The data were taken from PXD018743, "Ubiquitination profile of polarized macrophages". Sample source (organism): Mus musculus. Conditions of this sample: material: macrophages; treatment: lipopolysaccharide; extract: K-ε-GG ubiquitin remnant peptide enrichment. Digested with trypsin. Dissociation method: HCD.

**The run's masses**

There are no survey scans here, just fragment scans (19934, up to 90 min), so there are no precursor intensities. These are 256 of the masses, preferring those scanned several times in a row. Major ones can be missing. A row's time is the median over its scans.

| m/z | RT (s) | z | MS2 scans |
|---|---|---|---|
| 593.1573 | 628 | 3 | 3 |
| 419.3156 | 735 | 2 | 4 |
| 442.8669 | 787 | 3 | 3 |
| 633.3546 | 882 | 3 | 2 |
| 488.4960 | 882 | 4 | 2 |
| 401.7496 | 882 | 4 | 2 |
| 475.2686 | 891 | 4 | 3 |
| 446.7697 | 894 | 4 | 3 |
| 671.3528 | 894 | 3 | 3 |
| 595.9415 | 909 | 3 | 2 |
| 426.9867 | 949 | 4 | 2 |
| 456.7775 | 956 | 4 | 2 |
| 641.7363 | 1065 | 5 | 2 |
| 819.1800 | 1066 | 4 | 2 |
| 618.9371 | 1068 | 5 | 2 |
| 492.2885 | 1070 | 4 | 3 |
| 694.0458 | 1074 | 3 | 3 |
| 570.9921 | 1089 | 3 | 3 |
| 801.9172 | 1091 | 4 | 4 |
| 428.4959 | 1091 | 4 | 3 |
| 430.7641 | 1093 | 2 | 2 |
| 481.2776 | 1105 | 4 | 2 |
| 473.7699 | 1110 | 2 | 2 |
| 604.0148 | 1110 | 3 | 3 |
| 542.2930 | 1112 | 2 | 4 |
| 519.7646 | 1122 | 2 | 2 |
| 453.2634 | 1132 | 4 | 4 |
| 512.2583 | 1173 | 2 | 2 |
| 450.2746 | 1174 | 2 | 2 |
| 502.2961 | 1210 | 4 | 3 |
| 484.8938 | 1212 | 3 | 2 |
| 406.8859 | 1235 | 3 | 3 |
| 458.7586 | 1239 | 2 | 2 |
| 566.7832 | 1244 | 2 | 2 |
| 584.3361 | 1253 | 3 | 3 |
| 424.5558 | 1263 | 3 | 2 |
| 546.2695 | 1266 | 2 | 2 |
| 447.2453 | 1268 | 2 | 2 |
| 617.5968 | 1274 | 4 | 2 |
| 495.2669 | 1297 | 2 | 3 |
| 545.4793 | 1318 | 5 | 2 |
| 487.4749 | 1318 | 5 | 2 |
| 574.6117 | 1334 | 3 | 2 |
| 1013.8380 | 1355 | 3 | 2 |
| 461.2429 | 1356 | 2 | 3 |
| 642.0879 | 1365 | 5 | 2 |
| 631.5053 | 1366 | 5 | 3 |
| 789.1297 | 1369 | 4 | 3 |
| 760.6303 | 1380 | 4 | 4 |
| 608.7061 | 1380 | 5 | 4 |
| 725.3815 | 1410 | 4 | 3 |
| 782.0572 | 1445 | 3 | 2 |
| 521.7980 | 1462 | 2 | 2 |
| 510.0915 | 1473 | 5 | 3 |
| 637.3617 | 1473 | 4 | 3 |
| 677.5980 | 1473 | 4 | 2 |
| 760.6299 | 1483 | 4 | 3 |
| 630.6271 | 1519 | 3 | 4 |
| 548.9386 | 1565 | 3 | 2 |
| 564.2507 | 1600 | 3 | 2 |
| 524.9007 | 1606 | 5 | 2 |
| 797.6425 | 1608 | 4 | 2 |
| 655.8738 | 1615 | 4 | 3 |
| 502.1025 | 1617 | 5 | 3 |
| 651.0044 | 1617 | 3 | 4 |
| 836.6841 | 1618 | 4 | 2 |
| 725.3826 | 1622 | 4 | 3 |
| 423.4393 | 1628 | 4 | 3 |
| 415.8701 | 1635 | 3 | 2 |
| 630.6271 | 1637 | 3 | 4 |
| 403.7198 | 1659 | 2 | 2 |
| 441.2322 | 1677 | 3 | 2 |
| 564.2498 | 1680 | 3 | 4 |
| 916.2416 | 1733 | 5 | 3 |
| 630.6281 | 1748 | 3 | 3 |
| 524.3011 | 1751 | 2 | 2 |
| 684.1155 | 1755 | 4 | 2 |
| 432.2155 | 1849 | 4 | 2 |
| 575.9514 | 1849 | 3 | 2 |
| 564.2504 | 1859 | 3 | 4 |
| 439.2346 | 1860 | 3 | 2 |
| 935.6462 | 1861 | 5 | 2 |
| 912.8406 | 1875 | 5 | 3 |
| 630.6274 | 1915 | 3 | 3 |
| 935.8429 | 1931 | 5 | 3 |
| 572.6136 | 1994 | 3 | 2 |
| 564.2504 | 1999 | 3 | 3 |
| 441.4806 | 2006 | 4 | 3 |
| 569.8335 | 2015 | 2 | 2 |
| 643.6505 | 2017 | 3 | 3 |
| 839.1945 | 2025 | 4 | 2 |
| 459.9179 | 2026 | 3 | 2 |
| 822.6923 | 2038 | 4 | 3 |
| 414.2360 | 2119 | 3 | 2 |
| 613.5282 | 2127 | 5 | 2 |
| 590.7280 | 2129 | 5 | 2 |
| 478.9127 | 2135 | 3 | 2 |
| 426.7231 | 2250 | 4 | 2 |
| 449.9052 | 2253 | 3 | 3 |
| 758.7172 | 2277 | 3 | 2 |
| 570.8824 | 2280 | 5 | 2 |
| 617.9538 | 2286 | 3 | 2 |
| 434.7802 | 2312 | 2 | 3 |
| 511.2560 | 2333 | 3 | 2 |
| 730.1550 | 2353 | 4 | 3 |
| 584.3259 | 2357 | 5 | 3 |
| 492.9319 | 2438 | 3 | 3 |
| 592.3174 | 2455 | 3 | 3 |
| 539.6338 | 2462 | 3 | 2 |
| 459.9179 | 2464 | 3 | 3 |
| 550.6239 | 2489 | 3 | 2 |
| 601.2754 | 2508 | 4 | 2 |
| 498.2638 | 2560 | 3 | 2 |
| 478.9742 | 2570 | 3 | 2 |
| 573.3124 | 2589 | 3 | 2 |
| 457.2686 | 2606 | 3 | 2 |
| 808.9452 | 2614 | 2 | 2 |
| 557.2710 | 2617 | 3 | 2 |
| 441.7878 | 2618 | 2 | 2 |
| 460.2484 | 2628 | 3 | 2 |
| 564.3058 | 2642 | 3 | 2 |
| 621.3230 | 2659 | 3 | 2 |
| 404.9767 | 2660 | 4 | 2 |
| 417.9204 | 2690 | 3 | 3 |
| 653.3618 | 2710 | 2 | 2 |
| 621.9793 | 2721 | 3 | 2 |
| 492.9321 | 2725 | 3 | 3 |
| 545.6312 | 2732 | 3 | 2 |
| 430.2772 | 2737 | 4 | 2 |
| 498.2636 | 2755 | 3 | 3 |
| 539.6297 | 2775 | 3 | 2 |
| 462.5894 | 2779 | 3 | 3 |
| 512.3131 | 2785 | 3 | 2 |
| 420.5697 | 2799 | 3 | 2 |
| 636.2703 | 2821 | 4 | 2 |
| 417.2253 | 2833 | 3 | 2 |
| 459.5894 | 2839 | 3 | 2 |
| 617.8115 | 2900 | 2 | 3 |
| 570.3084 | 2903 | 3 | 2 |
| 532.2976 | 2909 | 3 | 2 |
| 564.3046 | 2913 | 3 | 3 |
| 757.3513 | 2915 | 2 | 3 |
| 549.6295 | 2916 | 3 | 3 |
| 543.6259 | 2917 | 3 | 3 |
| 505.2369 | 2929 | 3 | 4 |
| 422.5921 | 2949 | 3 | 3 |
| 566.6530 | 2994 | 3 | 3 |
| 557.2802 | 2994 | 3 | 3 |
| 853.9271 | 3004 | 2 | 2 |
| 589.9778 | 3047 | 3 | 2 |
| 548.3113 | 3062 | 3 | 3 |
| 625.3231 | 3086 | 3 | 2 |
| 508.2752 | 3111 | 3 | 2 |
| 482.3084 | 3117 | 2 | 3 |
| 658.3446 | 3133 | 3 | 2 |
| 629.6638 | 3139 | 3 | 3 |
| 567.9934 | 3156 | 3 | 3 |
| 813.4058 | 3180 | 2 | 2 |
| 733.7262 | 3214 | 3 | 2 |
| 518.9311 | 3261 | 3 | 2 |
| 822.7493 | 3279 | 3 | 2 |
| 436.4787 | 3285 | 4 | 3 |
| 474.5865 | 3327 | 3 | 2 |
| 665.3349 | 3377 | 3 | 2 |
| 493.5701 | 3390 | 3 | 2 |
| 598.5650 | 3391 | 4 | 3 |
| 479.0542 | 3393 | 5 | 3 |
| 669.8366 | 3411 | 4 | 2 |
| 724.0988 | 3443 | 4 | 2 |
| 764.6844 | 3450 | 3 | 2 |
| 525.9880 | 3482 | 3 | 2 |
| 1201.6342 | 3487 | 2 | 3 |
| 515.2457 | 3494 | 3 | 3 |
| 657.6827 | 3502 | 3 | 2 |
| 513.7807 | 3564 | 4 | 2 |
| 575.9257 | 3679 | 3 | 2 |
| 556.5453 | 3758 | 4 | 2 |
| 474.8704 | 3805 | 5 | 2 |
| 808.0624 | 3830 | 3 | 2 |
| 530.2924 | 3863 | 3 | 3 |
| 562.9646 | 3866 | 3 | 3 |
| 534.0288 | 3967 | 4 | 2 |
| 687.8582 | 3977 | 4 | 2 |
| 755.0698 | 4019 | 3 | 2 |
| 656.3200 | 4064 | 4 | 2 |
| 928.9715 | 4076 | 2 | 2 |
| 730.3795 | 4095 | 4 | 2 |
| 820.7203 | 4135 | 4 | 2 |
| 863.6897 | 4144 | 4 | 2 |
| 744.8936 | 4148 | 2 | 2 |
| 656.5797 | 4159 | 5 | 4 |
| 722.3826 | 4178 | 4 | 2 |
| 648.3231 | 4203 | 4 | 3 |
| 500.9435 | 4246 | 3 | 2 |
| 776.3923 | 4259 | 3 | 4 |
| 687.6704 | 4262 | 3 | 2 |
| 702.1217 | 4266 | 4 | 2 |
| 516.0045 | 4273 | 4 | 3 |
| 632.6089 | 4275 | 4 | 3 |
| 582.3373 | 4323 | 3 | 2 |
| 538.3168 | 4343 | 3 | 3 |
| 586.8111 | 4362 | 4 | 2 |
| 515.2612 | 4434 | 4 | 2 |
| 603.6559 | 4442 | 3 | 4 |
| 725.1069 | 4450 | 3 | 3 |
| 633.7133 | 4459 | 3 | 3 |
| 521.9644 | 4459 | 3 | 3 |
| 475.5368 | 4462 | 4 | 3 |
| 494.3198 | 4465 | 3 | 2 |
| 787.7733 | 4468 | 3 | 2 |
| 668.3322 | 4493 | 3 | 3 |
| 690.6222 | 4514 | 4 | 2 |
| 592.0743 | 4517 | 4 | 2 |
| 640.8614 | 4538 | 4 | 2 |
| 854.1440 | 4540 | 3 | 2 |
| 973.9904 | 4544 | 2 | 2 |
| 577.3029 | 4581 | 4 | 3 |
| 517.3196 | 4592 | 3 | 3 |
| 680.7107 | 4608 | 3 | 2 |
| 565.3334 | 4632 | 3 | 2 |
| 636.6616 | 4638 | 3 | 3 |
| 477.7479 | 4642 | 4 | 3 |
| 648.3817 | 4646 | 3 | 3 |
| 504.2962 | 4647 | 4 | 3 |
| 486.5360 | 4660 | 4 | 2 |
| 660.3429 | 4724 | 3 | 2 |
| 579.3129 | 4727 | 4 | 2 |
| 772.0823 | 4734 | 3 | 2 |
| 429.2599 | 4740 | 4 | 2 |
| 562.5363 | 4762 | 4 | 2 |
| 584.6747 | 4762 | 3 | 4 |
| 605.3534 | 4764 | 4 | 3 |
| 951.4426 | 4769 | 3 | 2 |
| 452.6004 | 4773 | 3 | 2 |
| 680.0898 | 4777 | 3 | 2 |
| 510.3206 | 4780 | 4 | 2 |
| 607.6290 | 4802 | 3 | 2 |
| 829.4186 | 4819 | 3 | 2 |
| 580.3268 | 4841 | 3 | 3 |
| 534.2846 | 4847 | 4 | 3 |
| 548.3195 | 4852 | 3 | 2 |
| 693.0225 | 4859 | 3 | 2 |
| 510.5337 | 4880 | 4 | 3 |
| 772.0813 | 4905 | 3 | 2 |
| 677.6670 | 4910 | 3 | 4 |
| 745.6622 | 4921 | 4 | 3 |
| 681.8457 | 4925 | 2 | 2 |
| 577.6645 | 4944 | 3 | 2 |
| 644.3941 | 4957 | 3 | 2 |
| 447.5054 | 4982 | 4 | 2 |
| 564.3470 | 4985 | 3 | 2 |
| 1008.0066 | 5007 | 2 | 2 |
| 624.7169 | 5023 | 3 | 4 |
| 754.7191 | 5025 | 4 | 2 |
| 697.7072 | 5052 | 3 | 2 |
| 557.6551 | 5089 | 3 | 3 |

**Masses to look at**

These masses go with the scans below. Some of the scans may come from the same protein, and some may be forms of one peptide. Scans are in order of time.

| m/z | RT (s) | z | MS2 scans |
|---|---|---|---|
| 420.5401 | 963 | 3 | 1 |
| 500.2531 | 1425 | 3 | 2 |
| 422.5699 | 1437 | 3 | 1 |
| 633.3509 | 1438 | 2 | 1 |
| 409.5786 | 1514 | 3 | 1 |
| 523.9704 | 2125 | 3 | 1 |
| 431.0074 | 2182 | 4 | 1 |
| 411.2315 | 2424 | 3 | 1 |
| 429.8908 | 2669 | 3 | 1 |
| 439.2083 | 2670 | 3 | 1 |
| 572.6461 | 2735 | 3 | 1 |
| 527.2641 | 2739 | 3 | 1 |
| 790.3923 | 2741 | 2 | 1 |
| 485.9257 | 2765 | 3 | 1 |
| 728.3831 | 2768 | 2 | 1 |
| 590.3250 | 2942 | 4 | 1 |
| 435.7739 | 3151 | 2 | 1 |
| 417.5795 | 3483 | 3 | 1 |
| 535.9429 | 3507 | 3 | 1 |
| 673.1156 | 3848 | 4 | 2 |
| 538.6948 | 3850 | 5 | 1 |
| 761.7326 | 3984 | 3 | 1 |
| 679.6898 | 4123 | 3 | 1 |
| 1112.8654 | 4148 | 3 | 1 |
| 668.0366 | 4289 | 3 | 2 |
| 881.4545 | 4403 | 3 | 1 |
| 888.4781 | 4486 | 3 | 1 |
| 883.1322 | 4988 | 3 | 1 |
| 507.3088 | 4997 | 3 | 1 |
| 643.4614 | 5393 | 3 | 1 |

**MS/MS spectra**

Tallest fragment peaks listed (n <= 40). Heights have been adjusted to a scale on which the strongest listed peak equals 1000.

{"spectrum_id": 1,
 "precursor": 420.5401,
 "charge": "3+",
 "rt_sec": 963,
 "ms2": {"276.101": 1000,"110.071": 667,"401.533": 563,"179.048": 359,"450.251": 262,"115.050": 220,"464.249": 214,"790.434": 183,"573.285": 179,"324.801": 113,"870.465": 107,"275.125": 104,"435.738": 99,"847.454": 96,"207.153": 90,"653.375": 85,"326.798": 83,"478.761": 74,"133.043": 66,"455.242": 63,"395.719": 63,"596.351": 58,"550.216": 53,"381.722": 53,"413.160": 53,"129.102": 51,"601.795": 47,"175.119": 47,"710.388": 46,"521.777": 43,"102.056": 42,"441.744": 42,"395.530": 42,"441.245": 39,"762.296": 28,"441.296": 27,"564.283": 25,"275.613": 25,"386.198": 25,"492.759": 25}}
Marked peaks: y1 = 179.05, y2 = 276.10, y3 = 413.16, y4 = 550.22, y4++ = 275.61, y6 = 762.30, b5 = 710.39, b6 = 847.45, b7++ = 492.76, int(HH) = 275.13, immonium H = 110.07, immonium C(cam) = 133.04
Peptide matches:
  K(gg)RVPDHHPC(cam) 99%

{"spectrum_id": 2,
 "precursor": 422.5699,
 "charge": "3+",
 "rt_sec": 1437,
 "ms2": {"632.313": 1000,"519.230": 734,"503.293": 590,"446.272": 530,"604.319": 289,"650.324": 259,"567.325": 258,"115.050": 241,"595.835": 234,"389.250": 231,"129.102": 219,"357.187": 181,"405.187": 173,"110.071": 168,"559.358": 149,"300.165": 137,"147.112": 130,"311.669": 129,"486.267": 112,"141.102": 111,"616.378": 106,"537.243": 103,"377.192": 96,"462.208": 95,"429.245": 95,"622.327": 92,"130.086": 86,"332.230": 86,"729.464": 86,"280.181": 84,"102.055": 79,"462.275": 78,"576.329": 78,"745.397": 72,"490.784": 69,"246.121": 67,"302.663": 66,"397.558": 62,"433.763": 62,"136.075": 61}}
Marked peaks: y1 = 147.11, y2 = 389.25, y3 = 503.29, y4 = 616.38, y5 = 729.46, y8++ = 490.78, b6 = 537.24, b7 = 650.32, y1-H2O = 129.10, y1-NH3 = 130.09, y3-NH3 = 486.27, b4-H2O = 405.19, b5-H2O = 462.21, b6-H2O = 519.23, b7-H2O = 632.31, b8-H2O = 745.40, a1 = 102.06, a7 = 622.33, int(GG) = 115.05, int(NK(gg)) = 357.19, immonium H = 110.07
Peptide matches:
  EGVHGGLINK(gg)K 99%

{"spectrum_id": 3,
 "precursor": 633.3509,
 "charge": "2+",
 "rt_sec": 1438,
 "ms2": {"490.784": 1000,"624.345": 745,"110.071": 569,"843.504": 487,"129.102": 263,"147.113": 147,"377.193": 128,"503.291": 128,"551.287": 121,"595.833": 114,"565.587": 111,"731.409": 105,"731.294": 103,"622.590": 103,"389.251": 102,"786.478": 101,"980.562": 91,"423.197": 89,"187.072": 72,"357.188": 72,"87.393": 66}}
Same neutral mass as scan 2, in a different charge state and at about the same time. The peaks in common include scan 2's y1, y2, y3 and y8++.
Marked peaks: y1 = 147.11, y2 = 389.25, y3 = 503.29, y6 = 786.48, y7 = 843.50, y8 = 980.56, y8++ = 490.78, b2 = 187.07, b4 = 423.20, y1-H2O = 129.10, b10-H2O++ = 551.29, parent-H2O++ = 624.35, int(NK(gg)) = 357.19, immonium H = 110.07
Peptide matches:
  EGVHGGLINK(gg)K 99%

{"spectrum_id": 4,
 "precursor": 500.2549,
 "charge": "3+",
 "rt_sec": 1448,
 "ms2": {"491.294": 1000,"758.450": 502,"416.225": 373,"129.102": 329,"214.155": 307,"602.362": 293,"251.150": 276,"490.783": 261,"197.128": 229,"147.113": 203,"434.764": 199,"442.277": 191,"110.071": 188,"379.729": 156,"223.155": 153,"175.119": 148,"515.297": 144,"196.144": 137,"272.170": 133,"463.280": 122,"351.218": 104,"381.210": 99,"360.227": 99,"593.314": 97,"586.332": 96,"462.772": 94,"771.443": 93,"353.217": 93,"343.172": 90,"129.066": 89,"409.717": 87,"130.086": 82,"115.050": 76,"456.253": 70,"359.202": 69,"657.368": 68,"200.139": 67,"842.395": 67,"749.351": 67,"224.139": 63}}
Marked peaks: y1 = 175.12, y3 = 359.20, y4 = 416.23, y5 = 515.30, y6 = 586.33, y7 = 657.37, b8 = 842.40
Peptide matches:
  AK(gg)EAEAGAAAVGPSR 85%

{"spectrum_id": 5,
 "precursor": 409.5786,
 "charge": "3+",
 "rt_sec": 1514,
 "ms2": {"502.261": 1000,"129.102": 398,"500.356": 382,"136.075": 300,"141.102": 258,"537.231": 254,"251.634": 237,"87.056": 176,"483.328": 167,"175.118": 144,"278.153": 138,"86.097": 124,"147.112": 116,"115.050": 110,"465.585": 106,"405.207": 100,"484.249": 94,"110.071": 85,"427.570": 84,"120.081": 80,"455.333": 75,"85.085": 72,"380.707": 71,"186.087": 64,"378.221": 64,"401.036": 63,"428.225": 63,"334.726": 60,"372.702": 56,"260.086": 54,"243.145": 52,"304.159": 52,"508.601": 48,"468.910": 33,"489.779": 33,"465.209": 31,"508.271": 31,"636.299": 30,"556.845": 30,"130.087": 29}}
Marked peaks: y1 = 175.12, y2 = 304.16, y3 = 405.21, y4 = 502.26, y4++ = 251.63, y5++ = 372.70, b5 = 483.33, y4-H2O = 484.25, a5 = 455.33, immonium L/I = 86.10
Peptide matches:
  KLAGLK(gg)PTER 99%

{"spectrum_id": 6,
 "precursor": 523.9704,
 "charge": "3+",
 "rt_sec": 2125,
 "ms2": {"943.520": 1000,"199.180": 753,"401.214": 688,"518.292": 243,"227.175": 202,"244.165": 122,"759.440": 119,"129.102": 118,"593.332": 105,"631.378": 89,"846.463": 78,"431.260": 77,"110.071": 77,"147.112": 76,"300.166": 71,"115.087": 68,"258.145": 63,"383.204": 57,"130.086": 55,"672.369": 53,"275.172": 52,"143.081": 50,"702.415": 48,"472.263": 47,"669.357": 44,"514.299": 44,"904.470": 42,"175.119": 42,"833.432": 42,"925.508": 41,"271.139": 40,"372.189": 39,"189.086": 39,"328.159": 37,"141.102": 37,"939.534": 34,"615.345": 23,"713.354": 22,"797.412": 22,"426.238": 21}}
Marked peaks: y1 = 147.11, y2 = 275.17, y4 = 431.26, y5 = 518.29, y6 = 631.38, y7 = 702.42, y8 = 759.44, y9 = 846.46, y10 = 943.52, y10++ = 472.26, y11++ = 593.33, y13++ = 672.37, b2 = 227.18, b9 = 939.53, y1-H2O = 129.10, y1-NH3 = 130.09, y2-NH3 = 258.15, y10-H2O = 925.51, b8-NH3++ = 426.24, a2 = 199.18, int(GK(gg)) = 300.17, int(SGVQ) = 372.19, int(TGK(gg)-H2O) = 383.20, int(TGK(gg)) = 401.21, int(ITGK(gg)) = 514.30
Peptide matches:
  IITGK(gg)PSGAISGVQK 99%

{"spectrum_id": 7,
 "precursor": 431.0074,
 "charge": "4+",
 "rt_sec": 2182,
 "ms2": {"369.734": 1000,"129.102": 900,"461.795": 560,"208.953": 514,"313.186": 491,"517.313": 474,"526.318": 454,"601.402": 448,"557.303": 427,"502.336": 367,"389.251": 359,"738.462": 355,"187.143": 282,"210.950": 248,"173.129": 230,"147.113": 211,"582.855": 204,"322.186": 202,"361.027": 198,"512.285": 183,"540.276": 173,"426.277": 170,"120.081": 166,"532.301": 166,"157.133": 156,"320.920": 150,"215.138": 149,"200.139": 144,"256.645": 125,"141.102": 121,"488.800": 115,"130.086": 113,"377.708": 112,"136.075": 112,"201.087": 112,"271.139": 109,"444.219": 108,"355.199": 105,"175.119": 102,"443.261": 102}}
Marked peaks: y1 = 147.11, y2 = 389.25, y3 = 502.34, y4 = 601.40, y5 = 738.46, y5++ = 369.73, y6++ = 426.28, y7++ = 461.80, y8++ = 526.32, y9++ = 582.86, b5 = 443.26, b6 = 557.30, y1-H2O = 129.10, y1-NH3 = 130.09, y8-H2O++ = 517.31, b3-H2O++ = 141.10, b6-NH3 = 540.28, int(EA) = 201.09, int(AIH) = 322.19
Peptide matches:
  LKGSGNLEAIHVIK(gg)K 99%

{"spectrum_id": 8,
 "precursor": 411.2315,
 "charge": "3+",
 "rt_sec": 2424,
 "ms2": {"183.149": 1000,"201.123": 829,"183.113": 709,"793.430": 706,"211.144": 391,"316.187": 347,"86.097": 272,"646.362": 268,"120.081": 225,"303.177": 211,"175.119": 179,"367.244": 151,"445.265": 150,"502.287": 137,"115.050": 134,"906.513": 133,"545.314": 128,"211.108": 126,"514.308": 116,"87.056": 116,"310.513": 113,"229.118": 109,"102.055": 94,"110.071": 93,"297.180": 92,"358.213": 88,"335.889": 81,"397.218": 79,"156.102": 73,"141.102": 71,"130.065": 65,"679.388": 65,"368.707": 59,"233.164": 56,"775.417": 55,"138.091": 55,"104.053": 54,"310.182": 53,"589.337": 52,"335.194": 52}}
Marked peaks: y1 = 175.12, y2 = 303.18, y3 = 545.31, y4 = 646.36, y5 = 793.43, y5++ = 397.22, y6 = 906.51, y7++ = 502.29, y7+++ = 335.19, b2 = 229.12, y5-H2O = 775.42, b2-H2O = 211.11, a1 = 102.06, a2 = 201.12, int(PI-CO) = 183.15, int(PI) = 211.14, int(PIF) = 358.21, immonium L/I = 86.10, immonium F = 120.08
Peptide matches:
  EVPIFTK(gg)QR 99%

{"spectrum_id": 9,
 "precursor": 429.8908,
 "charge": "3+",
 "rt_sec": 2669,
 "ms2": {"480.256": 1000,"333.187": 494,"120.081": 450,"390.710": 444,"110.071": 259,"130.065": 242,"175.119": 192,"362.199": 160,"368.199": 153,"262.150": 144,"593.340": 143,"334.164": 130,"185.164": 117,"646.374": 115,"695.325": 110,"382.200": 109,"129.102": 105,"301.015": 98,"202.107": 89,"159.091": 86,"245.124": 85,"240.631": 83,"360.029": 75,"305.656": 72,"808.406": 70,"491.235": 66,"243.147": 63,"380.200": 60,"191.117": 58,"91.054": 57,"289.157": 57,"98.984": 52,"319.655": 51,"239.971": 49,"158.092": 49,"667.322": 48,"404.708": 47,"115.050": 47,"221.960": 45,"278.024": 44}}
Marked peaks: y1 = 175.12, y2 = 262.15, y3 = 333.19, y4 = 480.26, y4++ = 240.63, y5 = 593.34, b2 = 380.20, b4 = 695.33, b5 = 808.41, b5++ = 404.71, y1-NH3 = 158.09, y2-NH3 = 245.12, b3-H2O = 491.24, immonium H = 110.07, immonium F = 120.08, immonium W = 159.09
Peptide matches:
  HK(gg)EWLFASR 99%

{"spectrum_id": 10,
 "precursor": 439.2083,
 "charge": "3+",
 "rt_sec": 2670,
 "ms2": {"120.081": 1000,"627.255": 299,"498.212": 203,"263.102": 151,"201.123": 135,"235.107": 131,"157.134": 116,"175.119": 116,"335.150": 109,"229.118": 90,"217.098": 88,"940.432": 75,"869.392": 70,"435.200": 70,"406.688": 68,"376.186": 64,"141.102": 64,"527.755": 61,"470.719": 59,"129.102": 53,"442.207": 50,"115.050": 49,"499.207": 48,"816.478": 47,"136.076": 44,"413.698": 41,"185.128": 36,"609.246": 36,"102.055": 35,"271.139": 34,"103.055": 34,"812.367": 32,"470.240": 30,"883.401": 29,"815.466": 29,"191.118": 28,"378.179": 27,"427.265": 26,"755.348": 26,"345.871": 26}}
Marked peaks: y1 = 175.12, y2 = 335.15, y3 = 498.21, y4 = 627.26, y5 = 869.39, y5++ = 435.20, y6 = 940.43, y6++ = 470.72, b2 = 263.10, b3 = 376.19, y4-H2O = 609.25, a2 = 235.11, int(LA-CO) = 157.13, int(LA) = 185.13, int(DL-CO) = 201.12, int(DL) = 229.12, int(LAK(gg)) = 427.27, immonium E = 102.06, immonium F = 120.08, immonium Y = 136.08
Peptide matches:
  FDLAK(gg)EYC(cam)R 99%

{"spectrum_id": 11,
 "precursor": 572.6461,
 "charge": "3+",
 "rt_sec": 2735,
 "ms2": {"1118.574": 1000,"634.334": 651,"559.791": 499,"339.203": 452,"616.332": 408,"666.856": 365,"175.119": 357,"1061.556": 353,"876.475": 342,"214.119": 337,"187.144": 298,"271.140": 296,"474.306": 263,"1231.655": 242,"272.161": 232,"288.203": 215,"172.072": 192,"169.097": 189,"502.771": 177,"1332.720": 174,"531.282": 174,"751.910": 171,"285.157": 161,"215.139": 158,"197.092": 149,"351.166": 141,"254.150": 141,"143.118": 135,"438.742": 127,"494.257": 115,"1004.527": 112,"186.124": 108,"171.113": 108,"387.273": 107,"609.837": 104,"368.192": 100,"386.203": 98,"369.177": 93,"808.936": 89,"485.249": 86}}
Marked peaks: y1 = 175.12, y2 = 288.20, y3 = 387.27, y4 = 474.31, y5 = 634.33, y6 = 876.48, y6++ = 438.74, y7 = 1004.53, y7++ = 502.77, y8 = 1061.56, y8++ = 531.28, y9 = 1118.57, y9++ = 559.79, y10 = 1231.66, y10++ = 616.33, y11 = 1332.72, y11++ = 666.86, y13++ = 751.91, y14++ = 808.94, b2 = 214.12, b3 = 271.14, y7-NH3++ = 494.26, b2-NH3 = 197.09, a2 = 186.12, int(GL-CO) = 143.12, int(GL) = 171.11, int(NG) = 172.07, int(LT-CO) = 187.14, int(LT) = 215.14, int(GLT-H2O) = 254.15, int(GLT) = 272.16, int(NGL) = 285.16, int(NGLT) = 386.20, int(GGQK(gg)) = 485.25
Peptide matches:
  VNGLTLGGQK(gg)C(cam)SVIR 99%

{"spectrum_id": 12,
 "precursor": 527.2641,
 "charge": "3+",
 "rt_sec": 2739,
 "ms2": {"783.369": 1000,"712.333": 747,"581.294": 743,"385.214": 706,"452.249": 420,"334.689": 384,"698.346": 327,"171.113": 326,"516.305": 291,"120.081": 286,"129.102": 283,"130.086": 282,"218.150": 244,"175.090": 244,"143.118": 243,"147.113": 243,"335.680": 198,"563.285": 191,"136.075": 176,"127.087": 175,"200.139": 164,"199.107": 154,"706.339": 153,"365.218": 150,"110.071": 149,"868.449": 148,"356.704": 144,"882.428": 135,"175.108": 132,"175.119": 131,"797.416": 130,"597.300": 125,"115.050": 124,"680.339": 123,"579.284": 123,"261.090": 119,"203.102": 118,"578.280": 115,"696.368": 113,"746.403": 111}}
Marked peaks: y1 = 147.11, y2 = 218.15, y3 = 365.22, y4 = 452.25, y5 = 581.29, y6 = 712.33, y7 = 783.37, y8 = 882.43, b2 = 199.11, b6 = 698.35, b7 = 797.42, b8 = 868.45, y1-H2O = 129.10, y1-NH3 = 130.09, y2-H2O = 200.14, y5-H2O = 563.29, b6-H2O = 680.34, a2 = 171.11, int(ME) = 261.09, int(PGK(gg)EA) = 597.30, int(PGK(gg)EAV) = 696.37, immonium F = 120.08
Peptide matches:
  TPGK(gg)EAVAMESFAK 99%

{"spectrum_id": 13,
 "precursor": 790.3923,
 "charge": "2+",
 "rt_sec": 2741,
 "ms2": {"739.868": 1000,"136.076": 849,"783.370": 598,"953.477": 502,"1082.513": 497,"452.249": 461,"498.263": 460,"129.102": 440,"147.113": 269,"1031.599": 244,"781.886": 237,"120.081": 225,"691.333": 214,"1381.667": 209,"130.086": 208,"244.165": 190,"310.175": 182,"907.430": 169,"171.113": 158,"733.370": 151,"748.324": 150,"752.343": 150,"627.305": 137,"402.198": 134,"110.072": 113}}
Same neutral mass as scan 12, in a different charge state and at about the same time. The peaks in common include that scan's y1, y4 and y7.
Marked peaks: y1 = 147.11, y4 = 452.25, y7 = 783.37, y9 = 953.48, y10 = 1082.51, y12 = 1381.67, y12++ = 691.33, y13++ = 739.87, b4 = 498.26, b5 = 627.31, y1-H2O = 129.10, y1-NH3 = 130.09, a2 = 171.11, parent-NH3++ = 781.89, immonium F = 120.08
Peptide matches:
  TPGK(gg)EAVAMESFAK 99%

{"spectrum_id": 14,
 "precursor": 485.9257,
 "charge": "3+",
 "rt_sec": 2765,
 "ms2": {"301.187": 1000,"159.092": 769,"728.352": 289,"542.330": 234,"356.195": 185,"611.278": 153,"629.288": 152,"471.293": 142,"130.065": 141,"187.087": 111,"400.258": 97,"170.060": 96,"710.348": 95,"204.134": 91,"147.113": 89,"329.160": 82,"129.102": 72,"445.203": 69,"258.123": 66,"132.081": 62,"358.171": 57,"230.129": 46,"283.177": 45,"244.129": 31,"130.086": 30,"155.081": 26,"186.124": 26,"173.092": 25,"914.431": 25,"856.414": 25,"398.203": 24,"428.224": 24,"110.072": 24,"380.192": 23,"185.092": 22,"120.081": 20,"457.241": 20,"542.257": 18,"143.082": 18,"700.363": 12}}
Marked peaks: y1 = 147.11, y2 = 204.13, y3 = 301.19, y4 = 400.26, y5 = 471.29, y6 = 542.33, b2 = 358.17, b3 = 445.20, b4 = 542.26, b5 = 629.29, b6 = 728.35, b7 = 914.43, y1-H2O = 129.10, y1-NH3 = 130.09, y2-H2O = 186.12, y3-H2O = 283.18, y7-NH3++ = 356.20, b5-H2O = 611.28, b6-H2O = 710.35, a6 = 700.36, int(AA) = 143.08, int(PG) = 155.08, int(SP) = 185.09, int(WA-CO) = 230.13, int(WA) = 258.12, int(WAA) = 329.16, immonium W = 159.09
Peptide matches:
  K(gg)DSPSVWAAVPGK 99%

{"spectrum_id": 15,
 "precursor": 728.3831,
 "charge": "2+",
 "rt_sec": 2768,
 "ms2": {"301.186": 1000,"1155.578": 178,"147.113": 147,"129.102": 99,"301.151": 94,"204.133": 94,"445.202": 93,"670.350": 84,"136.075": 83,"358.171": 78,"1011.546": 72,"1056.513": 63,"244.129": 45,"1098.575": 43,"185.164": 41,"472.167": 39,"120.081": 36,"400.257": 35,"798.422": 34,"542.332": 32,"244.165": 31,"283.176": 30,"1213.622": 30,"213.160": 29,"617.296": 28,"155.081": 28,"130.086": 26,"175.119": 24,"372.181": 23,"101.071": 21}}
The same neutral mass as scan 14, at another charge and at about the same time. The peaks in common include scan 14's b2, b3, y1, y2, y3, y4 and y6.
Marked peaks: y1 = 147.11, y2 = 204.13, y3 = 301.19, y4 = 400.26, y6 = 542.33, y10 = 1011.55, y11 = 1098.58, y12 = 1213.62, b2 = 358.17, b3 = 445.20, b9 = 1056.51, b10 = 1155.58, y1-H2O = 129.10, y1-NH3 = 130.09, y3-H2O = 283.18, int(PG) = 155.08
Peptide matches:
  K(gg)DSPSVWAAVPGK 99%

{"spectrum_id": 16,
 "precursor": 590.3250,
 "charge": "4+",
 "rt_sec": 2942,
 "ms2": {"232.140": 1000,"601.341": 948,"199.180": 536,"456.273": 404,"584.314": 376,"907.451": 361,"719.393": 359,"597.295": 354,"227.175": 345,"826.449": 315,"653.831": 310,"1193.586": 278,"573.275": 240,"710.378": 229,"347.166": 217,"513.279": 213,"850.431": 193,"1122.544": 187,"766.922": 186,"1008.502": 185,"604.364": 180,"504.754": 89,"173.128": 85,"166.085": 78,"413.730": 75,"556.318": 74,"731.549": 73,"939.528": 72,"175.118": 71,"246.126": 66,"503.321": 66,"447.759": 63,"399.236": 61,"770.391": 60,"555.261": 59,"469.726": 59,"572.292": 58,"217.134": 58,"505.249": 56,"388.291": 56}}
Marked peaks: y3 = 388.29, y4 = 503.32, y5 = 604.36, y6 = 719.39, y7 = 850.43, y8 = 907.45, y9 = 1008.50, y9++ = 504.75, y10 = 1122.54, y11 = 1193.59, y11++ = 597.30, y12++ = 653.83, y13++ = 710.38, y14++ = 766.92, b3 = 399.24, b4 = 513.28, b5 = 584.31, b6 = 826.45, b6++ = 413.73, b7 = 939.53, a5 = 556.32, int(IL-CO) = 199.18, int(IL) = 227.18
Peptide matches:
  RIENAK(gg)ILIANTGMDTDKIK 99%

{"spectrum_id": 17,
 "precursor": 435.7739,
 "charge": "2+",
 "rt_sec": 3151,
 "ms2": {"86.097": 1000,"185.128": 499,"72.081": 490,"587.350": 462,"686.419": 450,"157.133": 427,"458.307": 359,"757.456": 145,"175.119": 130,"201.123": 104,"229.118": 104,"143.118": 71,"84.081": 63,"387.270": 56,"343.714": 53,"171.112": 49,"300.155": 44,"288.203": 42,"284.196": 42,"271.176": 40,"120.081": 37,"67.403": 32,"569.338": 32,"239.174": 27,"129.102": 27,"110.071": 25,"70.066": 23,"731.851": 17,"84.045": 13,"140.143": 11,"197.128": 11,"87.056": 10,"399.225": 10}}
Marked peaks: y1 = 175.12, y2 = 288.20, y3 = 387.27, y4 = 458.31, y5 = 587.35, y6 = 686.42, y6++ = 343.71, y7 = 757.46, b2 = 185.13, b3 = 284.20, y2-NH3 = 271.18, y5-H2O = 569.34, a2 = 157.13, int(AV-CO) = 143.12, int(AV) = 171.11, int(VE-CO) = 201.12, int(VE) = 229.12, int(AVE) = 300.16, int(VEAV) = 399.23, immonium V = 72.08, immonium E-H2O = 84.05, immonium L/I = 86.10
Peptide matches:
  LAVEAVLR 98%

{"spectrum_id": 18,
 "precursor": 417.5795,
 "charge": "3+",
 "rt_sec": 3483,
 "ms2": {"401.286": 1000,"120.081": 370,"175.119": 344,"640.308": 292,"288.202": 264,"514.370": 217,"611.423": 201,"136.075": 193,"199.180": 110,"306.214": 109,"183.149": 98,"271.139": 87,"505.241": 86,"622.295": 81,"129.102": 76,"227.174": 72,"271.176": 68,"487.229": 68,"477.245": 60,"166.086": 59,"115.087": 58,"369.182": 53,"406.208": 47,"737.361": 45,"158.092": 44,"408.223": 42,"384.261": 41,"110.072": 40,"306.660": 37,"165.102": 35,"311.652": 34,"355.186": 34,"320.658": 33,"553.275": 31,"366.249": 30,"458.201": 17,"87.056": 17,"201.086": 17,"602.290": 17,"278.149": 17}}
Marked peaks: y1 = 175.12, y2 = 288.20, y3 = 401.29, y4 = 514.37, y5 = 611.42, y5++ = 306.21, b2 = 406.21, b3 = 553.28, b4 = 640.31, b4++ = 320.66, b5 = 737.36, b5++ = 369.18, y1-NH3 = 158.09, y2-NH3 = 271.18, y3-NH3 = 384.26, b4-H2O = 622.30, b4-H2O++ = 311.65, int(IL-CO) = 199.18, int(IL) = 227.17, int(K(gg)FS) = 477.25, immonium F = 120.08, immonium Y = 136.08
Peptide matches:
  YK(gg)FSPILIR 99%

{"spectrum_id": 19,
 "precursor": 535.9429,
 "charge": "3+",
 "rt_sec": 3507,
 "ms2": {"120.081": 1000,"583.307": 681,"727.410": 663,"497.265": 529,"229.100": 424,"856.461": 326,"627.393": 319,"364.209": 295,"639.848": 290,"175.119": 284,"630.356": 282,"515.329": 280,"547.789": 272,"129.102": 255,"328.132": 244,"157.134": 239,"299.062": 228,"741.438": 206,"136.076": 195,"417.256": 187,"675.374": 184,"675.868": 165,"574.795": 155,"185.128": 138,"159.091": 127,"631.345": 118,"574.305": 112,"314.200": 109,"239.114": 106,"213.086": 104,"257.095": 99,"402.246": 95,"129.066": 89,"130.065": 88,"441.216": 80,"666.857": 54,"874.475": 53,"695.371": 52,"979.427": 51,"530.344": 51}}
Marked peaks: y1 = 175.12, y3 = 402.25, y4 = 515.33, y5 = 630.36, y6 = 727.41, y6++ = 364.21, y7 = 874.48, y7-H2O = 856.46, immonium F = 120.08
Peptide matches:
  EC(cam)TK(gg)VFPDLLNR 90%

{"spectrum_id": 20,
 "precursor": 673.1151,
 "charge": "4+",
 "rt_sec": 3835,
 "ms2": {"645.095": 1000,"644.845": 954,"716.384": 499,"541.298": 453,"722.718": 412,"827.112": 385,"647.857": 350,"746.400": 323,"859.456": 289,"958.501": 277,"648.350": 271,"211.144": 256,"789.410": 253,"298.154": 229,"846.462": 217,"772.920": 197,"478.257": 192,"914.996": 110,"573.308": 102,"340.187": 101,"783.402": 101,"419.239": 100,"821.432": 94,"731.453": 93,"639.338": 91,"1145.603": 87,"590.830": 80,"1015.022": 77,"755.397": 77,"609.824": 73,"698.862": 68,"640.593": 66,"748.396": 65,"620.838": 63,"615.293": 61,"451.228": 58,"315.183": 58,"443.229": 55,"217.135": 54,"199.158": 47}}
Marked peaks: y7++ = 419.24, y9++ = 541.30, y10++ = 590.83, y11++ = 647.86, y12++ = 716.38, y13++ = 772.92, y14++ = 846.46, y15++ = 915.00, y16++ = 958.50, y16+++ = 639.34, y18+++ = 722.72, y19+++ = 746.40, y20+++ = 789.41, y21+++ = 827.11, y22+++ = 859.46, y22++++ = 644.85, b2 = 211.14, b10 = 1145.60, b10++ = 573.31, b13++ = 755.40, b11-H2O++ = 620.84, int(PLE) = 340.19, int(LEAH) = 451.23, y22++++ isotope = 645.10
Peptide matches:
  LPLEAHISHFIHNVPFPSPQRPR 99%

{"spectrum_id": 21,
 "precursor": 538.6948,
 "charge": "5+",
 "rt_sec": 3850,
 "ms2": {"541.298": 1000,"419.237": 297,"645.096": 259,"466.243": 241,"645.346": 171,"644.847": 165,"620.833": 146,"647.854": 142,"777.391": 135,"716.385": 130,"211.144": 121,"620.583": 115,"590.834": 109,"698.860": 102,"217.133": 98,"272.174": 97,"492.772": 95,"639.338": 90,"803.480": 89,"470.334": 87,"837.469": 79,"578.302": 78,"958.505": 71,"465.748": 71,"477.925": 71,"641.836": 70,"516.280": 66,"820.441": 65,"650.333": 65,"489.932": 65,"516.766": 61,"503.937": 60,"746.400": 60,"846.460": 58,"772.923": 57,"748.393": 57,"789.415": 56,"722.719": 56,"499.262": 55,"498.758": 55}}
The same neutral mass as scan 20, in a different charge state and at about the same time. Recurring here: that scan's y12++, y13++, y14++, y16++, y16+++, y18+++, y19+++ and y20+++.
Marked peaks: y2 = 272.17, y7 = 837.47, y7++ = 419.24, y8++ = 492.77, y9++ = 541.30, y10++ = 590.83, y11++ = 647.85, y12++ = 716.39, y12+++ = 477.93, y13++ = 772.92, y14++ = 846.46, y16++ = 958.51, y16+++ = 639.34, y18+++ = 722.72, y19+++ = 746.40, y20+++ = 789.42, b2 = 211.14, b13+++ = 503.94, y7-NH3 = 820.44
Peptide matches:
  LPLEAHISHFIHNVPFPSPQRPR 99%

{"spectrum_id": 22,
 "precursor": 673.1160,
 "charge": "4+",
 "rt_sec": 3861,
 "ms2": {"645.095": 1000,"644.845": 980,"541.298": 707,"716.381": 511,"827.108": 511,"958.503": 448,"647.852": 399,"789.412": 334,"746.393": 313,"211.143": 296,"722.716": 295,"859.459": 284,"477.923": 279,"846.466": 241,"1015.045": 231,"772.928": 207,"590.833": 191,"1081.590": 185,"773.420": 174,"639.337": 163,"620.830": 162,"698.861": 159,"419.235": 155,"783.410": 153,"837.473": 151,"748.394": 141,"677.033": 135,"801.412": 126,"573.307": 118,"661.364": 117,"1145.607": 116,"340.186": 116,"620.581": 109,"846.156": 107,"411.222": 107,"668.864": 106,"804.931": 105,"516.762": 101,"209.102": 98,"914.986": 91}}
The same neutral mass as scan 21, in a different charge state and at about the same time. The peaks in common include that scan's y12+++, y13++, y14++, y16++, y16+++, y18+++, y19+++ and y20+++.
Marked peaks: y7 = 837.47, y7++ = 419.24, y9 = 1081.59, y9++ = 541.30, y10++ = 590.83, y11++ = 647.85, y12++ = 716.38, y12+++ = 477.92, y13++ = 772.93, y14++ = 846.47, y15++ = 914.99, y16++ = 958.50, y16+++ = 639.34, y17++ = 1015.05, y17+++ = 677.03, y18+++ = 722.72, y19+++ = 746.39, y20+++ = 789.41, y21+++ = 827.11, y21++++ = 620.58, y22+++ = 859.46, y22++++ = 644.85, b2 = 211.14, b6 = 661.36, b10 = 1145.61, b10++ = 573.31, b14++ = 804.93, parent-NH3++++ = 668.86, int(AH) = 209.10, int(PLE) = 340.19, int(PLEA) = 411.22, y21++++ isotope = 620.83, y22++++ isotope = 645.10
Peptide matches:
  LPLEAHISHFIHNVPFPSPQRPR 99%

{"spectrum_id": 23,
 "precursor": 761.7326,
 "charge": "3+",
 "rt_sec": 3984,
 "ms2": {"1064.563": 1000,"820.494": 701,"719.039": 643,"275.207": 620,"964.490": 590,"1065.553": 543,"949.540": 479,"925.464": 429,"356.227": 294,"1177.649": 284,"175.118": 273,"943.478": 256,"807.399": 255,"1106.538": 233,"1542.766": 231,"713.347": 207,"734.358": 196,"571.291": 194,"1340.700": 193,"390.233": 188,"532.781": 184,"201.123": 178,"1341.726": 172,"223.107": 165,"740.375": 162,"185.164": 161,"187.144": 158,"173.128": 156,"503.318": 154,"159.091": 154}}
Marked peaks: y2 = 275.21, y3 = 390.23, y4 = 503.32, y7 = 820.49, y8 = 949.54, y9 = 1064.56, y9++ = 532.78, y10 = 1177.65, y11 = 1340.70, y13 = 1542.77, y14++ = 807.40, y18++ = 964.49, b2 = 356.23, b9 = 943.48, b10 = 1106.54, b9-H2O = 925.46, int(SL-CO) = 173.13, int(SL) = 201.12
Peptide matches:
  K(gg)LGGSLADSYLDEGFLLDKK 99%

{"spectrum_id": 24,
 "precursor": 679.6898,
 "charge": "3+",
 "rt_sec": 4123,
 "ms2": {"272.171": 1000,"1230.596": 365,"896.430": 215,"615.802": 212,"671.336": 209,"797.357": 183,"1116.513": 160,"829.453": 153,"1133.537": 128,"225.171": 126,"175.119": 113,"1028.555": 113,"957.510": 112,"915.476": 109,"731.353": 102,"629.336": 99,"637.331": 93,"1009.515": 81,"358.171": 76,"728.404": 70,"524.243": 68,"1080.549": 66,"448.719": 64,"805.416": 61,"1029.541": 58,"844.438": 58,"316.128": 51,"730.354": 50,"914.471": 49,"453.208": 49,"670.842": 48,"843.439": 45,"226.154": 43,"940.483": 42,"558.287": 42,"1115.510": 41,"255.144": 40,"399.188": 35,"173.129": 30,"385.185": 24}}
Marked peaks: y1 = 175.12, y2 = 272.17, y4 = 629.34, y5 = 728.40, y6 = 829.45, y7 = 957.51, y8 = 1028.56, b4 = 453.21, b5 = 524.24, b6 = 637.33, b7 = 797.36, b7++ = 399.19, b8 = 896.43, b8++ = 448.72, b9 = 1009.52, b10 = 1080.55, y2-NH3 = 255.14, y7-NH3 = 940.48, a2 = 173.13, int(K(gg)D) = 358.17, int(TVK(gg)D) = 558.29
Peptide matches:
  SLHDALC(cam)VLAQTVK(gg)DPR 99%

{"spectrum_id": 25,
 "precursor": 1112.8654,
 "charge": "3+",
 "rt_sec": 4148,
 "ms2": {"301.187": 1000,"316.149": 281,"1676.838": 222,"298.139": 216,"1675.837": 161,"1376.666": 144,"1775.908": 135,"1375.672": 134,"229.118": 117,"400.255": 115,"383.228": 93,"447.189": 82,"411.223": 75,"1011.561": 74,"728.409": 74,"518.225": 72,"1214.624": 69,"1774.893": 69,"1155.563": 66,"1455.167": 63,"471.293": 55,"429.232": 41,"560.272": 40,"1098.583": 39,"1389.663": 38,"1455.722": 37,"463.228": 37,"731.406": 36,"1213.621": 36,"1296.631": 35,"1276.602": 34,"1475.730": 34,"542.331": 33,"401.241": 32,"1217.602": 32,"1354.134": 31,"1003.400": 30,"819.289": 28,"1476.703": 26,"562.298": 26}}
Against scan 14, the neutral mass is about 1880.82 Da heavier. Recurring here: that scan's y3, y4, y5 and y6.
Marked peaks: y3 = 301.19, y4 = 400.26, y5 = 471.29, y6 = 542.33, y7 = 728.41, y10 = 1011.56, y11 = 1098.58, y12 = 1213.62, y15 = 1675.84, y16 = 1774.89, b2 = 229.12, b3 = 316.15, b4 = 429.23, b5 = 560.27, y4-NH3 = 383.23, b3-H2O = 298.14, b4-H2O = 411.22, a4 = 401.24, int(DSLM) = 447.19, int(GYK(gg)) = 463.23, int(VGYK(gg)) = 562.30, y15 isotope = 1676.84, y16 isotope = 1775.91
Peptide matches:
  IDSLMADGTC(cam)QDAAIVGYK(gg)DSPSVWAAVPGK 90%

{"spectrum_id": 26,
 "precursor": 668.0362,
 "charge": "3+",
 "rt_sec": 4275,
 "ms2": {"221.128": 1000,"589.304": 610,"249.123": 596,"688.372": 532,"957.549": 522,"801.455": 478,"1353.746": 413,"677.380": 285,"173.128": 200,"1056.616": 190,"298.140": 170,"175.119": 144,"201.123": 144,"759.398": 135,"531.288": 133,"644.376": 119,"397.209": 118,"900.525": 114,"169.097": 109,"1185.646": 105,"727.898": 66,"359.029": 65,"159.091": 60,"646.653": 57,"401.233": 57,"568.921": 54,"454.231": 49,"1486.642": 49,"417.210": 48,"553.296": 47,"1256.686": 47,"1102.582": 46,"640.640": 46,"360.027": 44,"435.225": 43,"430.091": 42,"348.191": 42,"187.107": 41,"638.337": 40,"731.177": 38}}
Marked peaks: y1 = 175.12, y4 = 589.30, y5 = 688.37, y6 = 801.46, y6++ = 401.23, y7 = 900.53, y8 = 957.55, y9 = 1056.62, y10 = 1185.65, y11 = 1256.69, y12 = 1353.75, y12++ = 677.38, y13++ = 727.90, b2 = 249.12, b3 = 348.19, b4 = 435.23, b11 = 1102.58, b4-H2O = 417.21, a2 = 221.13, int(PA) = 169.10, int(SI-CO) = 173.13, int(VS) = 187.11, int(SI) = 201.12, int(PAE) = 298.14, int(PAEV) = 397.21, int(PAEVG) = 454.23, int(PAEVGV) = 553.30
Peptide matches:
  TFVSITPAEVGVLVGK(gg)DR 99%

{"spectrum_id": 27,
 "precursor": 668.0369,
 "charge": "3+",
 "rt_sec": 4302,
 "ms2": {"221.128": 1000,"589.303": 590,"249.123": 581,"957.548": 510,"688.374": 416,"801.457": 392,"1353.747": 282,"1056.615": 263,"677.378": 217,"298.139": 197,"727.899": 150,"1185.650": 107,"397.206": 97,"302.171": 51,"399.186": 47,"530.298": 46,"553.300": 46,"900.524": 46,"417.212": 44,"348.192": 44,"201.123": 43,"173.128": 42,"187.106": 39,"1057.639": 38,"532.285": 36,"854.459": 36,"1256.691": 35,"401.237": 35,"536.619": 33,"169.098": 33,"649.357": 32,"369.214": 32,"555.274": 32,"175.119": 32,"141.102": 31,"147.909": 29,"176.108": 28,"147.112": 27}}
Same precursor as scan 26 and at about the same time. Shared peaks include scan 26's y7, y8, y9, y10, y11, y12, y12++ and y13++.
Marked peaks: y1 = 175.12, y3 = 532.29, y4 = 589.30, y5 = 688.37, y6 = 801.46, y6++ = 401.24, y7 = 900.52, y8 = 957.55, y9 = 1056.62, y10 = 1185.65, y11 = 1256.69, y12 = 1353.75, y12++ = 677.38, y13++ = 727.90, b2 = 249.12, b3 = 348.19, b6 = 649.36, b4-H2O = 417.21, b5-H2O = 530.30, a2 = 221.13, int(PA-CO) = 141.10, int(PA) = 169.10, int(SI-CO) = 173.13, int(VS) = 187.11, int(SI) = 201.12, int(PAE) = 298.14, int(SIT) = 302.17, int(PAEV) = 397.21, int(TPAE) = 399.19, int(PAEVGV) = 553.30
Peptide matches:
  TFVSITPAEVGVLVGK(gg)DR 99%

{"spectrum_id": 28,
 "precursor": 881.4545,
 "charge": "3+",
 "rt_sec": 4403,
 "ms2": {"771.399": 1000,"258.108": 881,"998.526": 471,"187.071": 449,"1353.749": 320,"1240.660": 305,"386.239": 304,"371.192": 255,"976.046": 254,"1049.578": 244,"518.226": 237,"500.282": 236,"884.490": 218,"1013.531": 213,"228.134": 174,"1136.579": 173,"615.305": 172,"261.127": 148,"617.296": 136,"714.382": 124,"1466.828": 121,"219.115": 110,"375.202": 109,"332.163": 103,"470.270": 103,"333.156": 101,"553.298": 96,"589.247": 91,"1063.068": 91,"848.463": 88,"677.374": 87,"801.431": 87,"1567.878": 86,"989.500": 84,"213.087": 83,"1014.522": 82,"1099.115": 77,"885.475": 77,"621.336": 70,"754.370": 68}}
Marked peaks: y4 = 386.24, y5 = 500.28, y6 = 615.31, y7 = 714.38, y8 = 771.40, y9 = 884.49, y10 = 998.53, y11 = 1240.66, y12 = 1353.75, y12++ = 677.37, y13 = 1466.83, y14 = 1567.88, y16++ = 848.46, y19++ = 1013.53, y20++ = 1063.07, y21++ = 1136.58, b2 = 187.07, b3 = 258.11, b4 = 371.19, b5 = 518.23, b6 = 617.30, b19++ = 1014.52, y8-NH3 = 754.37, b6-CH4SO = 553.30, int(NI) = 228.13, int(LM(ox)) = 261.13, int(ALM(ox)) = 332.16, int(LK(gg)N) = 470.27
Peptide matches:
  DAALM(ox)VTNDGATILK(gg)NIGVDNPAAK 99%

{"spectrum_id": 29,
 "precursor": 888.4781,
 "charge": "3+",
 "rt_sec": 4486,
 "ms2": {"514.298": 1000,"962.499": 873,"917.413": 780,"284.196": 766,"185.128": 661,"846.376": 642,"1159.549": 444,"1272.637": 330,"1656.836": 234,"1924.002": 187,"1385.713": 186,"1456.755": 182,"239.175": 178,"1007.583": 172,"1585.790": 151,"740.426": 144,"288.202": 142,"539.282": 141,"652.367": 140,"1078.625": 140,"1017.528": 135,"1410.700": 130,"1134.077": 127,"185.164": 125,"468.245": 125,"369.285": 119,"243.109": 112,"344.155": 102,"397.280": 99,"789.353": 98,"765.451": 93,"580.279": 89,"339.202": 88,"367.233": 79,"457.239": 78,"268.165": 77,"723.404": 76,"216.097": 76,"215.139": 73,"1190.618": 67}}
Marked peaks: none made
Peptide matches: no peptide assigned

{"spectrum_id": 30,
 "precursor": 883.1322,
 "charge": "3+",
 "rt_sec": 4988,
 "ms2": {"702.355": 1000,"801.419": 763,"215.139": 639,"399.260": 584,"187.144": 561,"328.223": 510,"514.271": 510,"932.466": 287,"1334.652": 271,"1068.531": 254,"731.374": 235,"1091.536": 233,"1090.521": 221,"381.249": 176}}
Marked peaks: y4 = 514.27, y6 = 702.36, y7 = 801.42, y8 = 932.47, y10 = 1090.52, y12 = 1334.65, b2 = 215.14, b3 = 328.22, b4 = 399.26, b4-H2O = 381.25, a2 = 187.14
Peptide matches:
  TLLAIGGWKFGPAPFSAMVSTPQNR selected as M+1 90%

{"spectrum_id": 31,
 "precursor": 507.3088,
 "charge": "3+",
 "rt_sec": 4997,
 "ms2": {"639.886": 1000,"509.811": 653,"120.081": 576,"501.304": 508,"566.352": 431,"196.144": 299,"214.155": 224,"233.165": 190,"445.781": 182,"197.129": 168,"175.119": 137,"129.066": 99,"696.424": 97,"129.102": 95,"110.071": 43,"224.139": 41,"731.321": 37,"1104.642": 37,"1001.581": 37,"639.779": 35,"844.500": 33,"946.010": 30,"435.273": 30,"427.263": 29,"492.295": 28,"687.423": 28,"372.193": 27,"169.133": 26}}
Marked peaks: y1 = 175.12, y3 = 435.27, y7++ = 445.78, y8++ = 509.81, y9++ = 566.35, y10++ = 639.89, y11++ = 696.42, y5-NH3 = 687.42, y8-NH3 = 1001.58, b2-H2O = 224.14, b3-NH3 = 372.19, a2 = 214.16, parent-H2O+++ = 501.30, immonium F = 120.08
Peptide matches:
  QIFIQSVIRFLR 99%

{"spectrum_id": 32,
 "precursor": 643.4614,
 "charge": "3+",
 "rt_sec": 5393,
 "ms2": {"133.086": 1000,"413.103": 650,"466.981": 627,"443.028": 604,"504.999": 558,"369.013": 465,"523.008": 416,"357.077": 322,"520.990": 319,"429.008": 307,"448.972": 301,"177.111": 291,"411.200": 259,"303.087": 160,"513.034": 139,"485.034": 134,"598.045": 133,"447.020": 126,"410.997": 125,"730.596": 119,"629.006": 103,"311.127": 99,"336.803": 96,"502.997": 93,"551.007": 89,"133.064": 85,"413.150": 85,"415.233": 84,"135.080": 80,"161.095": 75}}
Marked peaks: none made
Peptide matches: no confident match

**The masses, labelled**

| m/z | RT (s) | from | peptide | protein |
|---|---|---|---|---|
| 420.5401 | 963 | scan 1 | K(gg)RVPDHHPC(cam) | Cct2 |
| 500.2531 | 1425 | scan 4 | AK(gg)EAEAGAAAVGPSR | Vps18 |
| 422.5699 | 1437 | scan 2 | EGVHGGLINK(gg)K | Pfn1 |
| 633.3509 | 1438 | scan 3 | EGVHGGLINK(gg)K | Pfn1 |
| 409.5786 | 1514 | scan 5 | KLAGLK(gg)PTER | Vps18 |
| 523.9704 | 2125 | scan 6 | IITGK(gg)PSGAISGVQK | Tbk1 |
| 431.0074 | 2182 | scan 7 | LKGSGNLEAIHVIK(gg)K | Cct2 |
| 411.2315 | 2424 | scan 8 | EVPIFTK(gg)QR | Vps18 |
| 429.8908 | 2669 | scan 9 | HK(gg)EWLFASR | Vps18 |
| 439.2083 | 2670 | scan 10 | FDLAK(gg)EYC(cam)R | Vps18 |
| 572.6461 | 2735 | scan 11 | VNGLTLGGQK(gg)C(cam)SVIR | Pfn1 |
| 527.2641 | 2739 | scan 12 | TPGK(gg)EAVAMESFAK | Cct2 |
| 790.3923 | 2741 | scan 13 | TPGK(gg)EAVAMESFAK | Cct2 |
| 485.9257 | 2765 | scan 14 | K(gg)DSPSVWAAVPGK | Pfn1 |
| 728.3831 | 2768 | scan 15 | K(gg)DSPSVWAAVPGK | Pfn1 |
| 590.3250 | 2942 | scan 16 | RIENAK(gg)ILIANTGMDTDKIK | Cct2 |
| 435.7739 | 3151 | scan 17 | LAVEAVLR | Cct2 |
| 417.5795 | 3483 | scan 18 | YK(gg)FSPILIR | Vps18 |
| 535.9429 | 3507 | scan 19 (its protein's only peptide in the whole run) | EC(cam)TK(gg)VFPDLLNR | Magee1 (rests on one peptide) |
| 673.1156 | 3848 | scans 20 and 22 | LPLEAHISHFIHNVPFPSPQRPR | Dennd4b |
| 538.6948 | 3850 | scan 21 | LPLEAHISHFIHNVPFPSPQRPR | Dennd4b |
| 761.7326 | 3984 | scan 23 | K(gg)LGGSLADSYLDEGFLLDKK | Cct2 |
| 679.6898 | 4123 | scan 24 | SLHDALC(cam)VLAQTVK(gg)DPR | Cct2 |
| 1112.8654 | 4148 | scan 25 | IDSLMADGTC(cam)QDAAIVGYK(gg)DSPSVWAAVPGK | Pfn1 |
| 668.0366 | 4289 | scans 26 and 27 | TFVSITPAEVGVLVGK(gg)DR | Pfn1 |
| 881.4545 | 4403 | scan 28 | DAALM(ox)VTNDGATILK(gg)NIGVDNPAAK | Cct2 |
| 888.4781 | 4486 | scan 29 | no label | - |
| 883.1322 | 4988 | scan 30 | TLLAIGGWKFGPAPFSAMVSTPQNR selected as M+1 | Chil3 |
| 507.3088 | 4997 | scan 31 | QIFIQSVIRFLR | Chil3 |
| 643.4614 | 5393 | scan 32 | no label | - |

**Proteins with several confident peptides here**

- Scans 1, 7, 12, 13, 16, 17, 23, 24 and 28: 8 peptides of T-complex protein 1 subunit beta (Cct2, P80314). These scans cover residues 58-82, 182-223, 231-250, 389-405, 428-441 and 527-535 of its 535 residues.
- Scans 2, 3, 11, 14, 15, 25, 26 and 27: 5 peptides of Profilin-1 (Pfn1, P62962). These scans cover residues 8-56, 61-75 and 117-127 of its 140 residues.
- Scans 4, 5, 8, 9, 10 and 18: 6 peptides of Vacuolar protein sorting-associated protein 18 homolog (Vps18, Q8R307). These scans cover residues 40-48, 408-416, 476-485, 532-540, 596-604 and 915-929 of its 973 residues.
- Scans 30 and 31: 2 peptides of Chitinase-like protein 3 (Chil3, O35744). These scans cover residues 92-128 of its 398 residues.